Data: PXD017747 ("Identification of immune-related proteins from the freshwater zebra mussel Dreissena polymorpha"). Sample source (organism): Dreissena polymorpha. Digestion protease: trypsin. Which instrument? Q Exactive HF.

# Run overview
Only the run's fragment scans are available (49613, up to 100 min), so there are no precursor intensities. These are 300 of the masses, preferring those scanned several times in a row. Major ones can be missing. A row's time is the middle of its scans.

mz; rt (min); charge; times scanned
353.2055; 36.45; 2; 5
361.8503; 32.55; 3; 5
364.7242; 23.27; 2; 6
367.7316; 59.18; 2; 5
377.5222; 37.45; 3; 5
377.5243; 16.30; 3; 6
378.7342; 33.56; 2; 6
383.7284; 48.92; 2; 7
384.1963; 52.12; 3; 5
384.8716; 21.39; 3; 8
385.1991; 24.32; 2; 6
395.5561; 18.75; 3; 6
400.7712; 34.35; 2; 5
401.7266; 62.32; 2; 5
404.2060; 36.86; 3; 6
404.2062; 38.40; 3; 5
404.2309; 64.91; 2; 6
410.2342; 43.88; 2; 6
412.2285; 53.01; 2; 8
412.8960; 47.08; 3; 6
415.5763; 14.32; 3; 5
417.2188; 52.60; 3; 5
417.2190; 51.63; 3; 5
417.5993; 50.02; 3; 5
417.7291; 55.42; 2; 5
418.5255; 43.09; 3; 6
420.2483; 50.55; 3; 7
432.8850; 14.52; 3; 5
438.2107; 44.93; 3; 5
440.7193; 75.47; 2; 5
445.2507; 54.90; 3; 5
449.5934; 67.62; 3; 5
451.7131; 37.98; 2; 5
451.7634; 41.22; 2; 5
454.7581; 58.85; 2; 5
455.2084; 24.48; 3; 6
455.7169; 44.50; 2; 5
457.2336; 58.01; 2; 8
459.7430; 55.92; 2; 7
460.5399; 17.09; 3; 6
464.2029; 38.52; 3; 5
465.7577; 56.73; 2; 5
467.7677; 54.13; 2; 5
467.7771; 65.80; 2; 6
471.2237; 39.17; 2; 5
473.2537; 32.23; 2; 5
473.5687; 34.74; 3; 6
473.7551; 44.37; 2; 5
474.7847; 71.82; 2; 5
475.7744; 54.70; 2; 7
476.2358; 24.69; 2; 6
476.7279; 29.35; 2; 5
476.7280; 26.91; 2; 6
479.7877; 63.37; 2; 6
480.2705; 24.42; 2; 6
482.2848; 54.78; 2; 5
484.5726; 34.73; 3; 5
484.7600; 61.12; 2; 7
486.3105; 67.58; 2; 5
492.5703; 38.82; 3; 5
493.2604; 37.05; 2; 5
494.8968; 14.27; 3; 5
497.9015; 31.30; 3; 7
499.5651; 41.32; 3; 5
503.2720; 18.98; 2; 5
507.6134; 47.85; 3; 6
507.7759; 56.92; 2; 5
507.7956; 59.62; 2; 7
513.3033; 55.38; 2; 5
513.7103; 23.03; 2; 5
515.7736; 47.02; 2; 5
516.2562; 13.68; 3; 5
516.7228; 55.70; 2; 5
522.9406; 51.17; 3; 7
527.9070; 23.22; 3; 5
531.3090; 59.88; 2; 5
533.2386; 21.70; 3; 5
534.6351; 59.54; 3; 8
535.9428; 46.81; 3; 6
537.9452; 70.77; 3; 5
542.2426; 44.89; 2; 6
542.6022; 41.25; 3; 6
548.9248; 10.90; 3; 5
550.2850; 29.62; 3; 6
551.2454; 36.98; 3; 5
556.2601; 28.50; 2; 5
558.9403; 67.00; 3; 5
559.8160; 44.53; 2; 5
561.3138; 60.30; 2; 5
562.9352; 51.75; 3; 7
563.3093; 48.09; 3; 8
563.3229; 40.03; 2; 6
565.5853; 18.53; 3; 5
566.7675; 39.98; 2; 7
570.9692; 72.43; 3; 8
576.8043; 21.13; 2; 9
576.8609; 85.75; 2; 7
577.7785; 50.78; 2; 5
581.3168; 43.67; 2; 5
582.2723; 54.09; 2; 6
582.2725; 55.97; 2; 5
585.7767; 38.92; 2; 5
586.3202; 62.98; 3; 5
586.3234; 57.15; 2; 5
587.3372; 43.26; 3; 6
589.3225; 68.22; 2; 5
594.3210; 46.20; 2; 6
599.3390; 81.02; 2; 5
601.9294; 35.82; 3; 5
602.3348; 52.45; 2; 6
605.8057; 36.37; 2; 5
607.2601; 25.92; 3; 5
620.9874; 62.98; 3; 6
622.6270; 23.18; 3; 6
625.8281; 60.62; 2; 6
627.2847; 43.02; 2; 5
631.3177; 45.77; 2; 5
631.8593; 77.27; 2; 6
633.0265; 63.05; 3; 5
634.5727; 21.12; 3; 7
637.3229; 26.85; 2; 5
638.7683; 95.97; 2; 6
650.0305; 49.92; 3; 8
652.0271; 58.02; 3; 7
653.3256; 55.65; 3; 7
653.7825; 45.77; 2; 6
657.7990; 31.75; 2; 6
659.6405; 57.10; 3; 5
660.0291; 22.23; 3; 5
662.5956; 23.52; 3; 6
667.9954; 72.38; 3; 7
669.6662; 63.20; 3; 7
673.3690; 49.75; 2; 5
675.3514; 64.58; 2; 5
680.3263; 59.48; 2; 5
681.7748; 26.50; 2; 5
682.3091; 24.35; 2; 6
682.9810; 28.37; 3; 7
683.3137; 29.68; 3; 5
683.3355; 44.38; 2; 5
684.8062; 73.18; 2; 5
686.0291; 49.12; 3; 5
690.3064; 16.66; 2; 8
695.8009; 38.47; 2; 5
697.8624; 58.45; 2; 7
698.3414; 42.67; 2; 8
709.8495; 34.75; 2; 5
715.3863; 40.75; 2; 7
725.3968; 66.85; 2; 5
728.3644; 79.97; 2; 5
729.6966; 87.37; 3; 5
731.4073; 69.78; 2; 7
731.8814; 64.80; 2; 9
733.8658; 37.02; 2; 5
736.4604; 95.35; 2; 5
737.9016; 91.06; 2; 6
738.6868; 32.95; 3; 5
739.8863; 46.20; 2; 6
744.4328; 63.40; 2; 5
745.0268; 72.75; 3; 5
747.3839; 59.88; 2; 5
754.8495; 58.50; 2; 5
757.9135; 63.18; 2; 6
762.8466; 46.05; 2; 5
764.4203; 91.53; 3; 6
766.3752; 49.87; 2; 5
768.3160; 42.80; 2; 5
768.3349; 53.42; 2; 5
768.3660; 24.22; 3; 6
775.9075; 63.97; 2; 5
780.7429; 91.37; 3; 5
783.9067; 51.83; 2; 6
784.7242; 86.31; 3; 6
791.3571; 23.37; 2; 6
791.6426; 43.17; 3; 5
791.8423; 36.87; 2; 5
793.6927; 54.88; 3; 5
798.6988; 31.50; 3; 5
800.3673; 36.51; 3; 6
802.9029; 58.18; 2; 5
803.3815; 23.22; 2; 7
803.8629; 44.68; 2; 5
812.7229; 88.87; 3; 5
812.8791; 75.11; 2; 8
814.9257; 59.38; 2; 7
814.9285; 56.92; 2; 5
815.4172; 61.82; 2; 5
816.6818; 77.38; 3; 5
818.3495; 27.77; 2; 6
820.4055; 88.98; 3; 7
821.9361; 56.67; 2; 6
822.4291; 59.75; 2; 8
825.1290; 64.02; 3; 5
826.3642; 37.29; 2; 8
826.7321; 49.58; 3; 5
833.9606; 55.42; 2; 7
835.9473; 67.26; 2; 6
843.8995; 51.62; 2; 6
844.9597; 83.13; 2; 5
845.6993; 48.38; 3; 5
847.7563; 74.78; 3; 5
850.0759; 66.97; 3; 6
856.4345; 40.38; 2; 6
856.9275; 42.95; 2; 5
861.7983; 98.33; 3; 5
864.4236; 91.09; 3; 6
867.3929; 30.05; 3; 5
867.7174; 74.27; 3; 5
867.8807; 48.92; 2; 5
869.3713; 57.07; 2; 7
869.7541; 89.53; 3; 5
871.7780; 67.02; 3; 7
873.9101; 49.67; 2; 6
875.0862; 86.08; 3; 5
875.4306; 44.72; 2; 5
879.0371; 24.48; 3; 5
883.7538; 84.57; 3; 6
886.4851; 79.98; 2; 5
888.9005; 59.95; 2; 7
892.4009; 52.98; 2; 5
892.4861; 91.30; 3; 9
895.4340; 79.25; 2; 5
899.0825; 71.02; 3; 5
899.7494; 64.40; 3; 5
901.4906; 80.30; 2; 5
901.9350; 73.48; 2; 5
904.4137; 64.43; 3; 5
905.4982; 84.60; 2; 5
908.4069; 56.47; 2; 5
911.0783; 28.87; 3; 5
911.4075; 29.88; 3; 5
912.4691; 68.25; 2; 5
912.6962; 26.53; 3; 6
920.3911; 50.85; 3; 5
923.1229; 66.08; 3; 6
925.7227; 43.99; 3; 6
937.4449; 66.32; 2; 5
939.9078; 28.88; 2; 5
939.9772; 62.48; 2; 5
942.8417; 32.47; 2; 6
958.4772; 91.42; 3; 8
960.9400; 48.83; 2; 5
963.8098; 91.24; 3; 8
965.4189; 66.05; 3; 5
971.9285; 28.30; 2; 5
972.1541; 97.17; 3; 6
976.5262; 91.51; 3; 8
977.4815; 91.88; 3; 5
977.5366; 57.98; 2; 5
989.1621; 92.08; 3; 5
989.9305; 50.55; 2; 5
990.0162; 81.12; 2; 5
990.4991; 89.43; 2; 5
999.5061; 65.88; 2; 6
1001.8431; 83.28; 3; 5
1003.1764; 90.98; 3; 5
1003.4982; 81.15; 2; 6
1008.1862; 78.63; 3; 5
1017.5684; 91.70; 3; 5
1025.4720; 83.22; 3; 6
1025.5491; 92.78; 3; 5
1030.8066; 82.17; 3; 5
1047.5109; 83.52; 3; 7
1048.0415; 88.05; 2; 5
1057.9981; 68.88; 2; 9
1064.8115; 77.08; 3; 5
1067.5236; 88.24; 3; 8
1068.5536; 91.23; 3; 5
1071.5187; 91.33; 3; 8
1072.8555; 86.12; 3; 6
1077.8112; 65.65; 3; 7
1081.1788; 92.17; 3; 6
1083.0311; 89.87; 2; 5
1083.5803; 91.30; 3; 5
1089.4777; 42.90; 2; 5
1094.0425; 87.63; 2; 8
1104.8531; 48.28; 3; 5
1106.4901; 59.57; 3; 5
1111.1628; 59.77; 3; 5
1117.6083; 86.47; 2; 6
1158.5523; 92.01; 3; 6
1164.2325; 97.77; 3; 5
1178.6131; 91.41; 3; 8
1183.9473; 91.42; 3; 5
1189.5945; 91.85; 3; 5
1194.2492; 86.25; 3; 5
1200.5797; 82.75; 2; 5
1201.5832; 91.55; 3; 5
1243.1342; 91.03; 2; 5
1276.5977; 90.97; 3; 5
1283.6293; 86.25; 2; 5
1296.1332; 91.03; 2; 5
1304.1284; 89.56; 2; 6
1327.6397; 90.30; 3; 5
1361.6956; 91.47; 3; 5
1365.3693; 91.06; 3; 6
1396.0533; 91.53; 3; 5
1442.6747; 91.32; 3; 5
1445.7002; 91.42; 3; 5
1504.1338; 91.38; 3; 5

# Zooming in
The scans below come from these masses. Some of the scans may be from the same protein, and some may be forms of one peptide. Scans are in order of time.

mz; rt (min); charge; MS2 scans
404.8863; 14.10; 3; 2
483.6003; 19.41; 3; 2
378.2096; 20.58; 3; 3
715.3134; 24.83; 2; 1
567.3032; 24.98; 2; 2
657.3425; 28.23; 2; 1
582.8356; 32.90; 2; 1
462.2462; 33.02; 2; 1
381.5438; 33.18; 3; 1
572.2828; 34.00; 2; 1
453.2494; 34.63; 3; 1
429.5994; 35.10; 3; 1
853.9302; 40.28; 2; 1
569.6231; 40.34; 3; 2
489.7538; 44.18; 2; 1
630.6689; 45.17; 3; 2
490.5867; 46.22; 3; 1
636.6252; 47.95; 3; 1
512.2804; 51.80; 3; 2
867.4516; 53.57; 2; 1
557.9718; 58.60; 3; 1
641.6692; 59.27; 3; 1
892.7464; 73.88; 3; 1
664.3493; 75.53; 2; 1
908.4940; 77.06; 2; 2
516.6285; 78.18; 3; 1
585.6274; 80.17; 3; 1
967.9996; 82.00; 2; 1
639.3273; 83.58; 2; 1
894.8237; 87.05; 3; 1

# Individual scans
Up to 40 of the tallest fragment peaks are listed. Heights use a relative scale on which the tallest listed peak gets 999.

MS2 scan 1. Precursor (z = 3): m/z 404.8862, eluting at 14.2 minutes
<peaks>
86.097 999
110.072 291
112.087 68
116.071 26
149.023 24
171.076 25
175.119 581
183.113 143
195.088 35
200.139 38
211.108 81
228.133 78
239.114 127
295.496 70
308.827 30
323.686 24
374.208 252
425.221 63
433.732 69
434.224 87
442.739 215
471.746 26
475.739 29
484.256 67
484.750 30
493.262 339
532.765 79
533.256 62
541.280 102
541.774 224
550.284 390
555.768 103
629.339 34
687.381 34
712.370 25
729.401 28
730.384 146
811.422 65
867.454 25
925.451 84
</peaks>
Annotation: 86.097 is immonium L/I; 110.072 is immonium H; 112.087 is immonium R-NH3; 175.119 is y1; 200.139 is a2; 211.108 is b2-NH3; 228.133 is b2; 239.114 is TH internal; 295.496 is y7³⁺; 323.686 is y5²⁺; 374.208 is y6²⁺; 433.732 is y7-H2O²⁺; 434.224 is y7-NH3²⁺; 442.739 is y7²⁺; 484.256 is y8-H2O²⁺; 484.750 is y8-NH3²⁺; 493.262 is y8²⁺; 541.280 is y9-H2O²⁺; 541.774 is y9-NH3²⁺; 550.284 is y9²⁺; 629.339 is y5-NH3; 729.401 is y6-H2O; 730.384 is y6-NH3; 867.454 is y7-NH3
Proposed peptide: LNTHTSRLDR
Certainty: 99%
Alternatives: n/a
From: MIB/HERC2 domain-containing protein (DPMN_077952, A0A9D3YQA5)

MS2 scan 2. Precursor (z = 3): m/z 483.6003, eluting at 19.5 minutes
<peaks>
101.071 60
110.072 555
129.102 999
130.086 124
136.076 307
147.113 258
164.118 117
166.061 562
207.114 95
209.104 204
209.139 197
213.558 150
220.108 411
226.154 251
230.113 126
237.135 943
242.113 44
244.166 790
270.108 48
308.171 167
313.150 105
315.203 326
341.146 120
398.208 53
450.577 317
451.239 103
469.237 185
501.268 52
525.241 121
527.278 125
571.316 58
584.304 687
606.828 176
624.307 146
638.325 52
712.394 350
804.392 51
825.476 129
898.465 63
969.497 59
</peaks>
Annotation: 101.071 is immonium Q; 110.072 is immonium H; 129.102 is y1-H2O; 130.086 is y1-NH3; 147.113 is y1; 209.104 is HA internal; 209.139 is a2; 226.154 is y2-H2O; 230.113 is TQ internal; 237.135 is b2; 244.166 is y2; 270.108 is GPD internal; 308.171 is b3; 315.203 is y3; 341.146 is GPDA internal; 450.577 is y13³⁺; 527.278 is y5; 571.316 is y11²⁺; 584.304 is y6; 606.828 is y12²⁺; 624.307 is b6; 712.394 is y7; 825.476 is y8
Proposed peptide: VHASTQLKGPDAPK
Certainty: 99%
Alternatives: n/a
From: 6-phosphogluconate dehydrogenase, decarboxylating (DPMN_119591, A0A9D4GMA0)

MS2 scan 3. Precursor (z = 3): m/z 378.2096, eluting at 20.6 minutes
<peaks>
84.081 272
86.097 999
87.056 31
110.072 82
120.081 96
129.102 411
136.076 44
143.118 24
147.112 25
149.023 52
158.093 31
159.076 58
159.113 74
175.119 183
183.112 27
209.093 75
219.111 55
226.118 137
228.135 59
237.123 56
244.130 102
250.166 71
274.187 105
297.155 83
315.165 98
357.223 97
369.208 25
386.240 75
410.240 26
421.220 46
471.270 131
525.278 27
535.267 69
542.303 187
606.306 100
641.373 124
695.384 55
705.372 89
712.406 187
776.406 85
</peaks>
Annotation: 84.081 is immonium K-NH3; 86.097 is immonium L/I; 87.056 is immonium N; 158.093 is y1-NH3; 175.119 is y1; 244.130 is DK internal; 274.187 is y2; 315.165 is DKA internal; 357.223 is y3-CH4SO; 410.240 is b4-H2O; 421.220 is y3; 471.270 is y4-CH4SO; 535.267 is y4; 542.303 is y5-CH4SO; 606.306 is y5; 641.373 is y6-CH4SO; 695.384 is b7-NH3; 705.372 is y6; 712.406 is b7; 776.406 is y7
Proposed peptide: IDKAVANM[+15.9949]VR
Certainty: 99%
Alternatives: n/a
From: MIB/HERC2 domain-containing protein (DPMN_077952, A0A9D3YQA5)

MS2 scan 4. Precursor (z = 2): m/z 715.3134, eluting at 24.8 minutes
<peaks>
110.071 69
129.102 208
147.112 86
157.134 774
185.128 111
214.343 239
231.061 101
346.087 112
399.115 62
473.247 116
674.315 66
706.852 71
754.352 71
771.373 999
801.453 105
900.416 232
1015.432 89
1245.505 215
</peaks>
Annotation: 157.134 is a2; 185.128 is b2; 231.061 is DD internal; 346.087 is DDD internal; 473.247 is y4; 674.315 is y6; 754.352 is y7-NH3; 771.373 is y7; 900.416 is y8; 1015.432 is y9; 1245.505 is y11
Proposed peptide: AIDDDEPNSPNSR
Certainty: 99%
Alternatives: n/a
From: Cadherin domain-containing protein (DPMN_035204, A0A9D4MA46)

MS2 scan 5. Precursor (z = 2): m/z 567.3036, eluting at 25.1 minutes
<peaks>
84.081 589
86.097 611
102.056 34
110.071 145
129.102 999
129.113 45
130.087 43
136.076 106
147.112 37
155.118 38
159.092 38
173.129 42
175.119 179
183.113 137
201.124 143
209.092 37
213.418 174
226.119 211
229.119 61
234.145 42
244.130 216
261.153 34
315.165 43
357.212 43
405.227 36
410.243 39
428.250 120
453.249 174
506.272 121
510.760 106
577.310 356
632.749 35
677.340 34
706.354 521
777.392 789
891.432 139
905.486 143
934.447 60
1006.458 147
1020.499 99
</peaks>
Against scan 3, this peptide measures about 0.99 Da heavier. The peaks in common include scan 3's y1. Moved by the same mass: that scan's y6 to 706.354, y7 to 777.392.
Annotation: 84.081 is immonium K-NH3; 86.097 is immonium L/I; 129.113 is immonium R; 175.119 is y1; 201.124 is a2; 229.119 is b2; 244.130 is DK internal; 315.165 is DKA internal; 357.212 is b3; 410.243 is b4-H2O; 428.250 is b4; 453.249 is y8²⁺; 510.760 is y9²⁺; 706.354 is y6; 777.392 is y7; 905.486 is y8
Proposed peptide: IDKAVAN[+0.9840]M[+15.9949]VR
Certainty: 90%
Alternatives: n/a
From: MIB/HERC2 domain-containing protein (DPMN_077952, A0A9D3YQA5)

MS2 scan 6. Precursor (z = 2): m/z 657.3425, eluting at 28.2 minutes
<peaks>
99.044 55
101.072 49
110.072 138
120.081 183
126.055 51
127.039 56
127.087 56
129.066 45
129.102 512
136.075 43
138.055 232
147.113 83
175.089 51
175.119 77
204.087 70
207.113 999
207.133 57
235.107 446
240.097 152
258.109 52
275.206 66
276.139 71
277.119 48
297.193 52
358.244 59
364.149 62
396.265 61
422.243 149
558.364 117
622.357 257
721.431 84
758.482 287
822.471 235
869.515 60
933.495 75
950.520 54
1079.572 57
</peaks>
Annotation: 101.072 is immonium Q; 120.081 is immonium F; 129.102 is y1-H2O; 147.113 is y1; 207.113 is a2; 235.107 is b2; 240.097 is EQ-H2O internal; 258.109 is EQ internal; 275.206 is y2; 276.139 is M[+15.9949]K internal; 277.119 is FE internal; 358.244 is y3-CH4SO; 364.149 is b3; 422.243 is y3; 622.357 is y5; 721.431 is y6; 822.471 is y7; 933.495 is y8-NH3; 1079.572 is y9
Proposed peptide: SFEQTVTVM[+15.9949]KK
Certainty: 99%
Alternatives: n/a
From: MIB/HERC2 domain-containing protein (DPMN_077952, A0A9D3YQA5)

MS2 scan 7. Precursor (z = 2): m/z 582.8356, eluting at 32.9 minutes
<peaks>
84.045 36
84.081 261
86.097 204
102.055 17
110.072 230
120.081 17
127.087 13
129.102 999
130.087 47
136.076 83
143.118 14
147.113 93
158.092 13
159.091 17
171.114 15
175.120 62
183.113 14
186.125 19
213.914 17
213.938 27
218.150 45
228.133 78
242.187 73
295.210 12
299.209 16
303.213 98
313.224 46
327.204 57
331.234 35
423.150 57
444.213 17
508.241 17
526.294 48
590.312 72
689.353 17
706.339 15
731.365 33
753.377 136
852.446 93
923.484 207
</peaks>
Annotation: 84.081 is immonium K-NH3; 86.097 is immonium L/I; 129.102 is y1-H2O; 130.087 is y1-NH3; 136.076 is immonium Y; 147.113 is y1; 218.150 is y2; 242.187 is b2; 295.210 is b3-H2O; 299.209 is KAV internal; 313.224 is b3; 331.234 is y3; 423.150 is YGSD internal; 526.294 is y10²⁺; 590.312 is y6; 753.377 is y7; 852.446 is y8; 923.484 is y9
Proposed peptide: IKAVYGSDLAK
Certainty: 99%
Alternatives: n/a
From: MIB/HERC2 domain-containing protein (DPMN_077952, A0A9D3YQA5)

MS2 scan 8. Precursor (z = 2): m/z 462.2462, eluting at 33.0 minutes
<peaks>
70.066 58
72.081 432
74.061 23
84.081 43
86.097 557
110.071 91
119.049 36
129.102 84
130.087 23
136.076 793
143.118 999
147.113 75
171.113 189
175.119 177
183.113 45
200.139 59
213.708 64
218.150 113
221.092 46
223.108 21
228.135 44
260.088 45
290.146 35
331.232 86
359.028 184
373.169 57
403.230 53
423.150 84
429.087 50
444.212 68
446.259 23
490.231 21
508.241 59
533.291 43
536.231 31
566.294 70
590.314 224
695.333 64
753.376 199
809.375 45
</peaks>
Against scan 7, the neutral mass is about 241.18 Da lighter. The peaks in common include that scan's y1, y2, y3, y6 and y7.
Annotation: 72.081 is immonium V; 84.081 is immonium K-NH3; 86.097 is immonium L/I; 129.102 is y1-H2O; 130.087 is y1-NH3; 136.076 is immonium Y; 143.118 is a2; 147.113 is y1; 171.113 is b2; 200.139 is y2-H2O; 218.150 is y2; 221.092 is YG internal; 260.088 is GSD internal; 331.232 is y3; 373.169 is GSDL internal; 423.150 is YGSD internal; 446.259 is y4; 533.291 is y5; 590.314 is y6; 753.376 is y7
Proposed peptide: AVYGSDLAK
Certainty: 99%
Alternatives: n/a
From: MIB/HERC2 domain-containing protein (DPMN_077952, A0A9D3YQA5)

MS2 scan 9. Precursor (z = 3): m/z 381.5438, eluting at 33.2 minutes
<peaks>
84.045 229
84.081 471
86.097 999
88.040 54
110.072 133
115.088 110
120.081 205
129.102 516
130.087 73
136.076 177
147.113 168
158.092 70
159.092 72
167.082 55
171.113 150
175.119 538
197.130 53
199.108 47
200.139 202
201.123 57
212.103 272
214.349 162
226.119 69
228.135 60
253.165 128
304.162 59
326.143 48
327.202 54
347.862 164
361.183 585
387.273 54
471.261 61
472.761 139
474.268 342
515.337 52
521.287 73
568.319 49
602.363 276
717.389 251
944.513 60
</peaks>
Annotation: 84.045 is immonium E-H2O; 84.081 is immonium K-NH3; 86.097 is immonium L/I; 88.040 is immonium D; 158.092 is y1-NH3; 171.113 is a2; 175.119 is y1; 199.108 is b2; 200.139 is NL-CO internal; 212.103 is PN internal; 228.135 is NL internal; 304.162 is y2; 347.862 is y9³⁺; 361.183 is y3; 472.761 is y8²⁺; 474.268 is y4; 521.287 is y9²⁺; 602.363 is y5; 717.389 is y6; 944.513 is y8
Proposed peptide: TPNLDKLGER
Certainty: 99%
Alternatives: n/a
From: Sulfatase N-terminal domain-containing protein (DPMN_027439, A0A9D4RDG2)

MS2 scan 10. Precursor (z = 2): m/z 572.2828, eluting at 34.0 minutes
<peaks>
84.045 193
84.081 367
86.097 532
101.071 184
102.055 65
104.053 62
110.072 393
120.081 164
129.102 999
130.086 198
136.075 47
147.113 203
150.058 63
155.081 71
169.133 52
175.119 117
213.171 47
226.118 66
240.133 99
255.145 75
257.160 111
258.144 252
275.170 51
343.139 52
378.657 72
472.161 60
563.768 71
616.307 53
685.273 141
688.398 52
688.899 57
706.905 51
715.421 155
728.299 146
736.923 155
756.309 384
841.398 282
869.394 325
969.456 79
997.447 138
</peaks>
Annotation: 84.045 is immonium Q-NH3; 84.081 is immonium K-NH3; 86.097 is immonium L/I; 101.071 is immonium Q; 129.102 is y1-H2O; 130.086 is y1-NH3; 147.113 is y1; 257.160 is y2-H2O; 258.144 is y2-NH3; 275.170 is y2; 343.139 is b6²⁺; 378.657 is b7²⁺; 472.161 is b4; 563.768 is parent-NH3²⁺; 685.273 is b6; 756.309 is b7; 841.398 is a8; 869.394 is b8; 969.456 is a9; 997.447 is b9
Proposed peptide: C[+39.9949]GDRVNALQK
Certainty: 70%
Alternatives: n/a
From: MIB/HERC2 domain-containing protein (DPMN_077952, A0A9D3YQA5), if the peptide is right

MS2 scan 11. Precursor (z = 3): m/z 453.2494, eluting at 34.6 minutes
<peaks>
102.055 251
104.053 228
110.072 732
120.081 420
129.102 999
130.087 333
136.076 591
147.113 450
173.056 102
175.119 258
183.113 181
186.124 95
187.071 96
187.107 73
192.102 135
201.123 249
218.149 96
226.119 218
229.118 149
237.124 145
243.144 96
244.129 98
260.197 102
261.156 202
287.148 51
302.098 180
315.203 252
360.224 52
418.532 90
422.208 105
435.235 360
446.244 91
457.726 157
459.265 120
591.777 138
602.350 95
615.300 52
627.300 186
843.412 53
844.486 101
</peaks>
Annotation: 102.055 is immonium E; 129.102 is y1-H2O; 130.087 is y1-NH3; 147.113 is y1; 201.123 is a2; 229.118 is b2; 243.144 is y2-H2O; 244.129 is y2-NH3; 261.156 is y2; 302.098 is DGE internal; 360.224 is y3; 435.235 is b8²⁺; 602.350 is y5; 844.486 is y7
Proposed peptide: LDGEVNKLEVNK
Certainty: 99%
Alternatives: n/a
From: Uncharacterized protein (DPMN_160258, A0A9D4ISD3)

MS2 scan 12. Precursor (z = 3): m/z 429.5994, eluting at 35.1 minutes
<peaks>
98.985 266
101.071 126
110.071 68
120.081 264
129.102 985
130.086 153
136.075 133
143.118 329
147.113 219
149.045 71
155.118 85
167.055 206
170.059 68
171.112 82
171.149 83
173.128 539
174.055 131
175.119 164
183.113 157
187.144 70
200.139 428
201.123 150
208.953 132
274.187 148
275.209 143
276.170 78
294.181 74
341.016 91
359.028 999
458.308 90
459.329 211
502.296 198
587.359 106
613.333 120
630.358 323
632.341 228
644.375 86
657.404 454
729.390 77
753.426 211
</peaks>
Annotation: 120.081 is immonium F; 129.102 is y1-H2O; 130.086 is y1-NH3; 143.118 is a2; 147.113 is y1; 171.112 is b2; 275.209 is y2; 459.329 is y4; 632.341 is b6; 729.390 is b7
Proposed peptide: GLFKGEPVAIKK
Certainty: 99%
Alternatives: n/a
From: Tyrosine-protein kinase (DPMN_115108, A0A9D4QTG2)

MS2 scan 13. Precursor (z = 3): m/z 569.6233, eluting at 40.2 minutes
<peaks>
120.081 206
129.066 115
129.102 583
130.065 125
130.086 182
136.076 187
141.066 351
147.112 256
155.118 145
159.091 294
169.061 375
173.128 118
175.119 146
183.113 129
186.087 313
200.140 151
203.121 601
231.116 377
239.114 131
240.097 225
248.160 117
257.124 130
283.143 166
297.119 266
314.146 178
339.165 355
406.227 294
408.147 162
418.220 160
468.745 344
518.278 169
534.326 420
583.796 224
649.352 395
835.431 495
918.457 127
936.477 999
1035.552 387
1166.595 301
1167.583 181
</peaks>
Annotation: 129.102 is y1-H2O; 130.086 is y1-NH3; 147.112 is y1; 159.091 is immonium W; 169.061 is b2-NH3; 186.087 is b2; 203.121 is VM-CO internal; 231.116 is VM internal; 248.160 is y2; 257.124 is QQ internal; 297.119 is b3-NH3; 314.146 is b3; 406.227 is y4; 418.220 is y7²⁺; 468.745 is y8²⁺; 518.278 is y9²⁺; 534.326 is y5; 583.796 is y10²⁺; 649.352 is y6; 835.431 is y7; 918.457 is y8-H2O; 936.477 is y8; 1035.552 is y9; 1166.595 is y10
Proposed peptide: ANQQVMVTWDKGTTK
Certainty: 99%
Alternatives: n/a
From: MIB/HERC2 domain-containing protein (DPMN_077952, A0A9D3YQA5)

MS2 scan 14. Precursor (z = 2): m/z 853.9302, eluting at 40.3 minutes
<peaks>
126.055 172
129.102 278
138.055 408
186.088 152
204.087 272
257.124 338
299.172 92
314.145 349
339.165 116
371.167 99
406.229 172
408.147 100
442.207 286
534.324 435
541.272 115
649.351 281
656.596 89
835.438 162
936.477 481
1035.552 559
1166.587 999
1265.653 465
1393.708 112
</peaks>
Same neutral mass as scan 13, at another charge and at about the same time. Shared peaks include scan 13's b3, y4, y5, y6, y7, y8, y9 and y10.
Annotation: 129.102 is y1-H2O; 186.088 is b2; 257.124 is QQ internal; 314.145 is b3; 371.167 is NQQ internal; 406.229 is y4; 442.207 is b4; 534.324 is y5; 541.272 is b5; 649.351 is y6; 835.438 is y7; 936.477 is y8; 1035.552 is y9; 1166.587 is y10; 1265.653 is y11; 1393.708 is y12
Proposed peptide: ANQQVMVTWDKGTTK
Certainty: 99%
Alternatives: n/a
From: MIB/HERC2 domain-containing protein (DPMN_077952, A0A9D3YQA5)

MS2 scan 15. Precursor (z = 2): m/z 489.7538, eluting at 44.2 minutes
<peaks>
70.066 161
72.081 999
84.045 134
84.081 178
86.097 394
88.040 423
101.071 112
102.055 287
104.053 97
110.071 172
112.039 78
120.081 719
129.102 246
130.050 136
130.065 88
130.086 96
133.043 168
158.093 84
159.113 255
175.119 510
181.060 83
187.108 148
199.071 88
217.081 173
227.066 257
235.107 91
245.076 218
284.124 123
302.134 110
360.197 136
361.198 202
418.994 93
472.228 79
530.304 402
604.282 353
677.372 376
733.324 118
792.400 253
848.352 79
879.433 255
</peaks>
Annotation: 72.081 is immonium V; 86.097 is immonium L/I; 88.040 is immonium D; 120.081 is immonium F; 158.093 is y1-NH3; 159.113 is a2; 175.119 is y1; 187.108 is b2; 284.124 is b3-H2O; 302.134 is b3; 360.197 is y3; 530.304 is y5; 677.372 is y6; 792.400 is y7; 879.433 is y8
Proposed peptide: VSDFGLANR
Certainty: 99%
Alternatives: n/a
From: Tyrosine-protein kinase (DPMN_115108, A0A9D4QTG2)

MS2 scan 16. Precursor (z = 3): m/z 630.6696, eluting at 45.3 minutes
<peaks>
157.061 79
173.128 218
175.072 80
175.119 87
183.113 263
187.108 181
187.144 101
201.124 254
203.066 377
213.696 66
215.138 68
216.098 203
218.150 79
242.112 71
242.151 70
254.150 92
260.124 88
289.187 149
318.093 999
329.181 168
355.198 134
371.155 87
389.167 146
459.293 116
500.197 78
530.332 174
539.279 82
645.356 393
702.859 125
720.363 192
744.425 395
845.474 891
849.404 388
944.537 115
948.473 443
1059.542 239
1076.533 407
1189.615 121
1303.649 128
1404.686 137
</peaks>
Annotation: 173.128 is a2; 175.119 is y1; 183.113 is b2-H2O; 201.124 is b2; 242.112 is SAT-H2O internal; 254.150 is b3-H2O; 260.124 is SAT internal; 329.181 is ITN internal; 355.198 is b4-H2O; 702.859 is y12²⁺; 720.363 is y6; 849.404 is y7; 948.473 is y8; 1076.533 is y9; 1189.615 is y10; 1303.649 is y11
Proposed peptide: LSATITNIQVESSENKR
Certainty: 99%
Alternatives: n/a
From: MIB/HERC2 domain-containing protein (DPMN_077952, A0A9D3YQA5)
Looks chimeric with: SDDVTVDAGLAAK [z=2] - 203.066 is b2; 218.150 is y2; 289.187 is y3; 318.093 is b3; 459.293 is y5; 530.332 is y6; 645.356 is y7; 744.425 is y8; 845.474 is y9; 944.537 is y10

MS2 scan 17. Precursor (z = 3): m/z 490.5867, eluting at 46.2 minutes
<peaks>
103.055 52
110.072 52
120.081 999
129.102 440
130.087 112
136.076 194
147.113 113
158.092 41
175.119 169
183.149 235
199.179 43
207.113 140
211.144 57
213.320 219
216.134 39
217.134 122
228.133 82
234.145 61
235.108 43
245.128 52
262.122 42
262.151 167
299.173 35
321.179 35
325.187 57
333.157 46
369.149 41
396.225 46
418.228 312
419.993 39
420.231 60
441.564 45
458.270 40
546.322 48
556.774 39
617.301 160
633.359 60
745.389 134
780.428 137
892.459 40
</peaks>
Annotation: 120.081 is immonium F; 129.102 is y1-H2O; 130.087 is y1-NH3; 147.113 is y1; 183.149 is PL-CO internal; 207.113 is FS-CO internal; 211.144 is PL internal; 216.134 is y2-H2O; 217.134 is a2; 228.133 is LN internal; 234.145 is y2; 235.108 is FS internal; 245.128 is b2; 299.173 is LNA internal; 321.179 is y3; 325.187 is PLN internal; 396.225 is PLNA internal; 418.228 is y4; 441.564 is y12³⁺; 546.322 is y5; 556.774 is y10²⁺; 633.359 is y6; 780.428 is y7
Proposed peptide: FPLNAM[+15.9949]FSKPSSK
Certainty: 99%
Alternatives: n/a
From: Actin-related protein 2/3 complex subunit 3 (DPMN_010265, A0A9D4MYH8)

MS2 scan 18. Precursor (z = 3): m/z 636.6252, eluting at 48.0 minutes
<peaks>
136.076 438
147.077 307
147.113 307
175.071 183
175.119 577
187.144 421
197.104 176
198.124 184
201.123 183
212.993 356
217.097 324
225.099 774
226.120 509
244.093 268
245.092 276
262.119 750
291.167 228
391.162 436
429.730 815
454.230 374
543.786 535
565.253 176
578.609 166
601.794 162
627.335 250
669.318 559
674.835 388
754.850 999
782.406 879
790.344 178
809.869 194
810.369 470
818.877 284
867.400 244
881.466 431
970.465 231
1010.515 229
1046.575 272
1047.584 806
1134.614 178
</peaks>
Annotation: 147.077 is a2; 175.071 is b2; 175.119 is y1; 429.730 is y7²⁺; 543.786 is y9²⁺; 578.609 is y14³⁺; 674.835 is y11²⁺; 754.850 is y12²⁺; 809.869 is y13-H2O²⁺; 810.369 is y13-NH3²⁺; 818.877 is y13²⁺; 867.400 is y14²⁺
Proposed peptide: SSPQC[+57.0215]FDLDNNLEGRR
Certainty: 90%
Alternatives: n/a
From: Sulfatase N-terminal domain-containing protein (DPMN_027439, A0A9D4RDG2)

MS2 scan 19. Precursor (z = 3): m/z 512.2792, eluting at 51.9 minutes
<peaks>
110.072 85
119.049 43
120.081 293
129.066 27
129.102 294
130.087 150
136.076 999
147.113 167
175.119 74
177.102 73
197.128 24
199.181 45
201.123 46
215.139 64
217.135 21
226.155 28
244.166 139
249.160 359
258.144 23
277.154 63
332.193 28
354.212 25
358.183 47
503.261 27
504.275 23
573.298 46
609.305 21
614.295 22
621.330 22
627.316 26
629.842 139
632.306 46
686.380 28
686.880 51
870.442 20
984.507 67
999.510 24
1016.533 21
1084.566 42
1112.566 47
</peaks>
Annotation: 129.066 is AG internal; 129.102 is y1-H2O; 130.087 is y1-NH3; 136.076 is immonium Y; 147.113 is y1; 249.160 is a2; 258.144 is y2-NH3; 277.154 is b2; 332.193 is y3; 504.275 is y5; 573.298 is y10²⁺; 621.330 is y11-NH3²⁺; 629.842 is y11²⁺; 686.380 is y12²⁺; 999.510 is y9-NH3; 1016.533 is y9
Proposed peptide: YLLEQIRDTAGQK
Certainty: 99%
Alternatives: n/a
From: 6-phosphogluconate dehydrogenase, decarboxylating (DPMN_119591, A0A9D4GMA0)

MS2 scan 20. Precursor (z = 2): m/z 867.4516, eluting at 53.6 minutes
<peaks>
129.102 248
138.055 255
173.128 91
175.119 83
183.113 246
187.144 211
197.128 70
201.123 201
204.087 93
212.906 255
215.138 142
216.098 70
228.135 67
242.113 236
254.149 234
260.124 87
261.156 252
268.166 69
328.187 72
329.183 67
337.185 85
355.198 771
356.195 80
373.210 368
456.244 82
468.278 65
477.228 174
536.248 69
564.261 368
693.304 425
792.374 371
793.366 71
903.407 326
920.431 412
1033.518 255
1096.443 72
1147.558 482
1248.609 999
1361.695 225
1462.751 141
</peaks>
Against scan 16, this peptide measures about 156.10 Da lighter. Recurring here: scan 16's b2. Moved by the same mass: scan 16's y6 to 564.261 (y5 here), y7 to 693.304 (y6 here), y8 to 792.374 (y7 here), y9 to 920.431 (y8 here), y10 to 1033.518 (y9 here).
Annotation: 129.102 is y1-H2O; 173.128 is a2; 183.113 is b2-H2O; 187.144 is TI-CO internal; 197.128 is TI-H2O internal; 201.123 is b2; 215.138 is TI internal; 216.098 is TN internal; 228.135 is NI internal; 242.113 is SAT-H2O internal; 254.149 is b3-H2O; 260.124 is SAT internal; 261.156 is y2; 329.183 is ITN internal; 355.198 is b4-H2O; 356.195 is NIQ internal; 373.210 is b4; 468.278 is b5-H2O; 477.228 is y4; 564.261 is y5; 693.304 is y6; 792.374 is y7; 903.407 is y8-NH3; 920.431 is y8; 1033.518 is y9; 1147.558 is y10; 1248.609 is y11; 1361.695 is y12; 1462.751 is y13
Proposed peptide: LSATITNIQVESSENK
Certainty: 99%
Alternatives: n/a
From: MIB/HERC2 domain-containing protein (DPMN_077952, A0A9D3YQA5)

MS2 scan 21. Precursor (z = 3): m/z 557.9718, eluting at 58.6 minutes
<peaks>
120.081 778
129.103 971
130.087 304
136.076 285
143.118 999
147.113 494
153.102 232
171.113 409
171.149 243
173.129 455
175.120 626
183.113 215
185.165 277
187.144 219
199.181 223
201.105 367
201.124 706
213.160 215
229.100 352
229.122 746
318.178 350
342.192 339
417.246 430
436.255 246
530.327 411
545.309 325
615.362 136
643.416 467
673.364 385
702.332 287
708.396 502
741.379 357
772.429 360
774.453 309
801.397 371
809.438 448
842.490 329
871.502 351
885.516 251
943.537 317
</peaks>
Annotation: 129.103 is y1-H2O; 130.087 is y1-NH3; 147.113 is y1; 318.178 is y3; 417.246 is y4; 436.255 is y8²⁺; 530.327 is y5; 643.416 is y6; 702.332 is b6; 774.453 is y7; 801.397 is b7; 871.502 is y8
Proposed peptide: VKDTEEVPMILVGNK
Certainty: 99%
Alternatives: n/a
From: small monomeric GTPase (DPMN_121582, A0A9D4GQZ5)

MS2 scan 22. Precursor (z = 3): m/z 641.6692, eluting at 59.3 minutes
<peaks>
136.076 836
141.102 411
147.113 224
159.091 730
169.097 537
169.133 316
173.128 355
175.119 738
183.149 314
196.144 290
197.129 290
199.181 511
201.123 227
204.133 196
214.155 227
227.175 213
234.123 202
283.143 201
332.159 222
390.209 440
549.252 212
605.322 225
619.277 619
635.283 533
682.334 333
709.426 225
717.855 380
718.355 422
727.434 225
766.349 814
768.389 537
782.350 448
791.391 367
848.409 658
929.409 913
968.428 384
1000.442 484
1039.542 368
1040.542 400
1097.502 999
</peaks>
Annotation: 136.076 is immonium Y; 175.119 is y1; 332.159 is PAY internal; 390.209 is y3; 549.252 is y9²⁺; 619.277 is y5; 709.426 is b7-H2O; 727.434 is b7; 766.349 is y6; 929.409 is y7; 1000.442 is y8; 1097.502 is y9
Proposed peptide: IKDAVVTVPAYFNDSQR
Certainty: 99%
Alternatives: n/a
From: Heat shock protein 70 (DPMN_108424, A0A9D4K8H8)

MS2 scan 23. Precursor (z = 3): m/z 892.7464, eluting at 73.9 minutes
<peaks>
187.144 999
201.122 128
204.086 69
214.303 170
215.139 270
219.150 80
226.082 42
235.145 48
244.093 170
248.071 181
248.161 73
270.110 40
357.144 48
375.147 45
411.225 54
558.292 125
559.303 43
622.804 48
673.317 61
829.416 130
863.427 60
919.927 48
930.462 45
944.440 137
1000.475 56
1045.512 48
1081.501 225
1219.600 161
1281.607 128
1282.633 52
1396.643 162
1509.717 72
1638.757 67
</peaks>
Annotation: 187.144 is a2; 201.122 is LS internal; 215.139 is b2; 248.071 is SC[+57.0215] internal; 248.161 is y2; 411.225 is y3; 558.292 is y4; 673.317 is y5; 829.416 is y7; 919.927 is y16²⁺; 944.440 is y8; 1081.501 is y9; 1281.607 is y11; 1396.643 is y12; 1509.717 is y13; 1638.757 is y14
Proposed peptide: TLSC[+57.0215]SSEASIEIDSLHDGVDFYTK picked at isotope +2
Certainty: 99%
Alternatives: n/a
From: Heat shock protein 70 (DPMN_108424, A0A9D4K8H8)

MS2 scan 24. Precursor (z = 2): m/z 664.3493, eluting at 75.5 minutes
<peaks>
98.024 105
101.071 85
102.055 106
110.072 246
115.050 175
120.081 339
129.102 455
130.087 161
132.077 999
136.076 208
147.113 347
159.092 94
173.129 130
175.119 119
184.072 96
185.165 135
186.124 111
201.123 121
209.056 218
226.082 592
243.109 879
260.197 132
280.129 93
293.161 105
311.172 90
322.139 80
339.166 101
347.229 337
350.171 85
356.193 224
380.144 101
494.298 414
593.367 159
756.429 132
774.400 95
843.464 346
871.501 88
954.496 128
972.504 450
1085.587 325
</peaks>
Annotation: 101.071 is immonium Q; 102.055 is immonium E; 120.081 is immonium F; 129.102 is y1-H2O; 130.087 is y1-NH3; 136.076 is immonium Y; 147.113 is y1; 173.129 is SL-CO internal; 201.123 is SL internal; 226.082 is b2-NH3; 243.109 is b2; 260.197 is y2; 339.166 is b3-NH3; 347.229 is y3; 350.171 is SYV internal; 356.193 is b3; 380.144 is ESY internal; 494.298 is y4; 593.367 is y5; 756.429 is y6; 843.464 is y7; 954.496 is y8-H2O; 972.504 is y8; 1085.587 is y9
Proposed peptide: NQLESYVFSLK
Certainty: 99%
Alternatives: n/a
From: Heat shock protein 70 (DPMN_108424, A0A9D4K8H8)

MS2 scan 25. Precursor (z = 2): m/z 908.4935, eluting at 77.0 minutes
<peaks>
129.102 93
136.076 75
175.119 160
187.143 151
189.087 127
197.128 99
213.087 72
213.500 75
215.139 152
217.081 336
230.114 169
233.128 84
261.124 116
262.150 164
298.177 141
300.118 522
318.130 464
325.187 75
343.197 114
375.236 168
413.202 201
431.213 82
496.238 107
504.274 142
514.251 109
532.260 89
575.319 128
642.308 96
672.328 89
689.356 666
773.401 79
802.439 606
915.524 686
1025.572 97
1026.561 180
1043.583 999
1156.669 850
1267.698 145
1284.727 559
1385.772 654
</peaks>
Annotation: 129.102 is y1-H2O; 189.087 is a2; 197.128 is TL-H2O internal; 215.139 is TL internal; 217.081 is b2; 230.114 is TQ internal; 300.118 is b3-H2O; 318.130 is b3; 413.202 is b4-H2O; 431.213 is b4; 504.274 is y4; 514.251 is b5-H2O; 532.260 is b5; 575.319 is y5; 642.308 is b6-H2O; 672.328 is y6-NH3; 689.356 is y6; 773.401 is b7; 802.439 is y7; 915.524 is y8; 1025.572 is y9-H2O; 1026.561 is y9-NH3; 1043.583 is y9; 1156.669 is y10; 1267.698 is y11-NH3; 1284.727 is y11; 1385.772 is y12
Proposed peptide: SETLTQLQLINAEIN[+0.9840]K
Certainty: 95%
Alternatives: n/a
From: C-type lectin domain-containing protein (DPMN_100949, A0A9D4LK64)

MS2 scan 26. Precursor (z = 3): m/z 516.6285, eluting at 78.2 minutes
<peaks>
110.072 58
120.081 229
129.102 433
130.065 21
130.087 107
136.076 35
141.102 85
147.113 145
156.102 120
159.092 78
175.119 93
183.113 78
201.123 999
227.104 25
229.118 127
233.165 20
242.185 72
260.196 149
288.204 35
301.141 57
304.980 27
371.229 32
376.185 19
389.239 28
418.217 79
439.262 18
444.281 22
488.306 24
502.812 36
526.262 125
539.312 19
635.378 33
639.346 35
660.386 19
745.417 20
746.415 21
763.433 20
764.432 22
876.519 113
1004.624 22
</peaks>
Annotation: 120.081 is immonium F; 129.102 is y1-H2O; 130.087 is y1-NH3; 147.113 is y1; 201.123 is a2; 229.118 is b2; 242.185 is y2-H2O; 260.196 is y2; 371.229 is y3-H2O; 376.185 is FVE internal; 389.239 is y3; 488.306 is y4; 502.812 is y8²⁺; 635.378 is y5; 660.386 is y11²⁺; 745.417 is y6-H2O; 746.415 is y6-NH3; 763.433 is y6; 876.519 is y7; 1004.624 is y8
Proposed peptide: DISDLKLQFVELK
Certainty: 99%
Alternatives: n/a
From: MIB/HERC2 domain-containing protein (DPMN_077952, A0A9D3YQA5)

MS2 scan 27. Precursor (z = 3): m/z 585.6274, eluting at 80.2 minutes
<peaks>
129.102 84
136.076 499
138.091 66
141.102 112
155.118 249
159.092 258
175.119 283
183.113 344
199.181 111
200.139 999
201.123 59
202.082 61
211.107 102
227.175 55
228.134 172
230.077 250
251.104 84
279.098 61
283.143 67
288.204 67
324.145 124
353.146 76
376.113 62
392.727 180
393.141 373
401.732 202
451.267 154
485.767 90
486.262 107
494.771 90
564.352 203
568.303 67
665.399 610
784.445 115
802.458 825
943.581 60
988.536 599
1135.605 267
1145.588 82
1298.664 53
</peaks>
Annotation: 136.076 is immonium Y; 159.092 is immonium W; 175.119 is y1; 200.139 is a2; 202.082 is ND-CO internal; 211.107 is b2-NH3; 228.134 is b2; 230.077 is ND internal; 251.104 is DY-CO internal; 279.098 is DY internal; 288.204 is y2; 324.145 is WH internal; 392.727 is y6-H2O²⁺; 393.141 is NDY internal; 401.732 is y6²⁺; 451.267 is y3; 485.767 is y7-H2O²⁺; 486.262 is y7-NH3²⁺; 494.771 is y7²⁺; 564.352 is y4; 568.303 is y8²⁺; 665.399 is y5; 784.445 is y6-H2O; 802.458 is y6; 988.536 is y7; 1135.605 is y8; 1298.664 is y9
Proposed peptide: NLNDYFWHTLYIR
Certainty: 75%
Alternatives: n/a

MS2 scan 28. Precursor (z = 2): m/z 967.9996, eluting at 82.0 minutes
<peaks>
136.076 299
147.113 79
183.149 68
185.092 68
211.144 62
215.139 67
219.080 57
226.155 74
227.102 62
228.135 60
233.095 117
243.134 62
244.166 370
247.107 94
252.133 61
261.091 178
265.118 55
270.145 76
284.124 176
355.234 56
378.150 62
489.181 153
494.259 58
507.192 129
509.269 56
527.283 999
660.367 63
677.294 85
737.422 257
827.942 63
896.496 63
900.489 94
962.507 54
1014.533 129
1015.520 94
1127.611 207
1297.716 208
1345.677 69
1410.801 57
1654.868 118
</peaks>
Annotation: 136.076 is immonium Y; 147.113 is y1; 183.149 is PI-CO internal; 211.144 is PI internal; 215.139 is TL internal; 226.155 is y2-H2O; 227.102 is EP internal; 228.135 is IN internal; 233.095 is a2; 244.166 is y2; 247.107 is YT-H2O internal; 261.091 is b2; 265.118 is YT internal; 284.124 is PGE internal; 494.259 is PIPGE internal; 507.192 is b4-H2O; 509.269 is y5-H2O; 527.283 is y5; 677.294 is b6-H2O; 737.422 is y7; 900.489 is y8; 1014.533 is y9; 1127.611 is y10; 1297.716 is y12; 1410.801 is y13
Proposed peptide: EMYTLGIINYPIPGEPK
Certainty: 99%
Alternatives: n/a
From: Actin-related protein 2/3 complex subunit 3 (DPMN_010265, A0A9D4MYH8)

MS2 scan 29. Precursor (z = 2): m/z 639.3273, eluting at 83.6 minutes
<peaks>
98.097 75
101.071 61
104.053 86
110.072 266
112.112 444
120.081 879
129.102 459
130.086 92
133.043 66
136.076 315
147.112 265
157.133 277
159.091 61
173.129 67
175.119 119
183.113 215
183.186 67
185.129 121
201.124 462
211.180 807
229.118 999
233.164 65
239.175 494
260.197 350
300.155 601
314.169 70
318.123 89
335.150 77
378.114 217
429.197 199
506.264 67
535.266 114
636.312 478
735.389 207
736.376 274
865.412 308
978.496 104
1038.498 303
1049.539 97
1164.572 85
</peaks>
Annotation: 104.053 is immonium M; 129.102 is y1-H2O; 130.086 is y1-NH3; 147.112 is y1; 201.124 is a2; 229.118 is b2; 260.197 is y2; 300.155 is b3; 314.169 is ALE internal; 378.114 is MMD internal; 429.197 is DALE internal; 506.264 is y4; 736.376 is y6; 865.412 is y7; 978.496 is y8; 1049.539 is y9; 1164.572 is y10
Proposed peptide: IDALEVMMDIK
Certainty: 99%
Alternatives: n/a
From: C-type lectin domain-containing protein (DPMN_100949, A0A9D4LK64)

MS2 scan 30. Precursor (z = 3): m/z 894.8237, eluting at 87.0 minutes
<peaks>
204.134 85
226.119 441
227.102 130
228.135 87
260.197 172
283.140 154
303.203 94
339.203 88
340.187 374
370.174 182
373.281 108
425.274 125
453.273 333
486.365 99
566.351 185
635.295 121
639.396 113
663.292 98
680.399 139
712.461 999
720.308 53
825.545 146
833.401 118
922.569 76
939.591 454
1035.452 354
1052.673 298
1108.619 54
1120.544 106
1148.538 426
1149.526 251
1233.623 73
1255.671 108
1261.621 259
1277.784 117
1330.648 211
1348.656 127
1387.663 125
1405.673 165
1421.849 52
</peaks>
Annotation: 226.119 is PQ internal; 227.102 is PE internal; 228.135 is IN internal; 260.197 is y2; 283.140 is GPQ internal; 339.203 is PQI internal; 340.187 is IPE internal; 370.174 is SGPQ internal; 373.281 is y3; 453.273 is IPEL internal; 486.365 is y4; 635.295 is a5; 639.396 is y11²⁺; 663.292 is b5; 712.461 is y6; 720.308 is b6; 825.545 is y7; 833.401 is b7; 922.569 is y8-NH3; 939.591 is y8; 1035.452 is b9; 1052.673 is y9; 1120.544 is a10; 1148.538 is b10; 1233.623 is a11; 1261.621 is b11; 1277.784 is y11; 1330.648 is b12-H2O; 1348.656 is b12; 1387.663 is b13-H2O; 1405.673 is b13; 1421.849 is y13
Proposed peptide: YTNFHGLSDLLSGPQINIPELIIK
Certainty: 99%
Alternatives: n/a
From: Uncharacterized protein (DPMN_057005, A0A9D4CVF5)

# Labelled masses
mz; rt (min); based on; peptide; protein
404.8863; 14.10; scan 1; LNTHTSRLDR; MIB/HERC2 domain-containing protein (A0A9D3YQA5)
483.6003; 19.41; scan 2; VHASTQLKGPDAPK; 6-phosphogluconate dehydrogenase, decarboxylating (A0A9D4GMA0)
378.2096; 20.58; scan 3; IDKAVANM[+15.9949]VR; MIB/HERC2 domain-containing protein (A0A9D3YQA5)
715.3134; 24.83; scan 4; AIDDDEPNSPNSR; Cadherin domain-containing protein (A0A9D4MA46)
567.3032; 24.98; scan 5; IDKAVAN[+0.9840]M[+15.9949]VR; MIB/HERC2 domain-containing protein (A0A9D3YQA5)
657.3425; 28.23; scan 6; SFEQTVTVM[+15.9949]KK; MIB/HERC2 domain-containing protein (A0A9D3YQA5)
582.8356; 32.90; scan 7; IKAVYGSDLAK; MIB/HERC2 domain-containing protein (A0A9D3YQA5)
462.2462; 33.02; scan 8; AVYGSDLAK; MIB/HERC2 domain-containing protein (A0A9D3YQA5)
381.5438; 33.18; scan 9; TPNLDKLGER; Sulfatase N-terminal domain-containing protein (A0A9D4RDG2)
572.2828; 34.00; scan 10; C[+39.9949]GDRVNALQK (uncertain); MIB/HERC2 domain-containing protein (A0A9D3YQA5), if the peptide is right
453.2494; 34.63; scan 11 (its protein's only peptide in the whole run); LDGEVNKLEVNK; Uncharacterized protein (A0A9D4ISD3) (rests on one peptide)
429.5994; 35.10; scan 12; GLFKGEPVAIKK; Tyrosine-protein kinase (A0A9D4QTG2)
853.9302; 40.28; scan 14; ANQQVMVTWDKGTTK; MIB/HERC2 domain-containing protein (A0A9D3YQA5)
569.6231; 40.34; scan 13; ANQQVMVTWDKGTTK; MIB/HERC2 domain-containing protein (A0A9D3YQA5)
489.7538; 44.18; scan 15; VSDFGLANR; Tyrosine-protein kinase (A0A9D4QTG2)
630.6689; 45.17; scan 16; LSATITNIQVESSENKR; MIB/HERC2 domain-containing protein (A0A9D3YQA5)
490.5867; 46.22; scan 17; FPLNAM[+15.9949]FSKPSSK; Actin-related protein 2/3 complex subunit 3 (A0A9D4MYH8)
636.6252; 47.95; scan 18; SSPQC[+57.0215]FDLDNNLEGRR; Sulfatase N-terminal domain-containing protein (A0A9D4RDG2)
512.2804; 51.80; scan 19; YLLEQIRDTAGQK; 6-phosphogluconate dehydrogenase, decarboxylating (A0A9D4GMA0)
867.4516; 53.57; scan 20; LSATITNIQVESSENK; MIB/HERC2 domain-containing protein (A0A9D3YQA5)
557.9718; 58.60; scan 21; VKDTEEVPMILVGNK; small monomeric GTPase (A0A9D4GQZ5)
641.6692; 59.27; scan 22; IKDAVVTVPAYFNDSQR; Heat shock protein 70 (A0A9D4K8H8)
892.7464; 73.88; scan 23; TLSC[+57.0215]SSEASIEIDSLHDGVDFYTK picked at isotope +2; Heat shock protein 70 (A0A9D4K8H8)
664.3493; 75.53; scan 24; NQLESYVFSLK; Heat shock protein 70 (A0A9D4K8H8)
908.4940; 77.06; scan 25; SETLTQLQLINAEIN[+0.9840]K; C-type lectin domain-containing protein (A0A9D4LK64)
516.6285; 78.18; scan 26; DISDLKLQFVELK; MIB/HERC2 domain-containing protein (A0A9D3YQA5)
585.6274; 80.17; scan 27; NLNDYFWHTLYIR (uncertain); -
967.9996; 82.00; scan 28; EMYTLGIINYPIPGEPK; Actin-related protein 2/3 complex subunit 3 (A0A9D4MYH8)
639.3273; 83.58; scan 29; IDALEVMMDIK; C-type lectin domain-containing protein (A0A9D4LK64)
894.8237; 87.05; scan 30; YTNFHGLSDLLSGPQINIPELIIK; Uncharacterized protein (A0A9D4CVF5)

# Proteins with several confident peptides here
- Scans 1, 3, 5, 6, 7, 8, 13, 14, 16, 20 and 26: 9 peptides of MIB/HERC2 domain-containing protein (DPMN_077952, A0A9D3YQA5). These scans cover residues 45-57, 102-128, 176-186, 237-246, 302-312 and 348-362 of its 383 residues. Scan 10 may belong here too.
- Scans 2 and 19: 2 peptides of 6-phosphogluconate dehydrogenase, decarboxylating (DPMN_119591, A0A9D4GMA0). These scans cover residues 250-262 and 299-312 of its 484 residues.
- Scans 9 and 18: 2 peptides of Sulfatase N-terminal domain-containing protein (DPMN_027439, A0A9D4RDG2). These scans cover residues 47-56 and 498-513 of its 518 residues.
- Scans 12 and 15: 2 peptides of Tyrosine-protein kinase (DPMN_115108, A0A9D4QTG2). These scans cover residues 211-222 and 328-336 of its 448 residues.
- Scans 17 and 28: 2 peptides of Actin-related protein 2/3 complex subunit 3 (DPMN_010265, A0A9D4MYH8). These scans cover residues 93-122 of its 177 residues.
- Scans 22, 23 and 24: 3 peptides of Heat shock protein 70 (DPMN_108424, A0A9D4K8H8). These scans cover residues 136-152, 271-294 and 538-548 of its 631 residues.
- Scans 25 and 29: 2 peptides of C-type lectin domain-containing protein (DPMN_100949, A0A9D4LK64). These scans cover residues 21-31 and 135-150 of its 367 residues.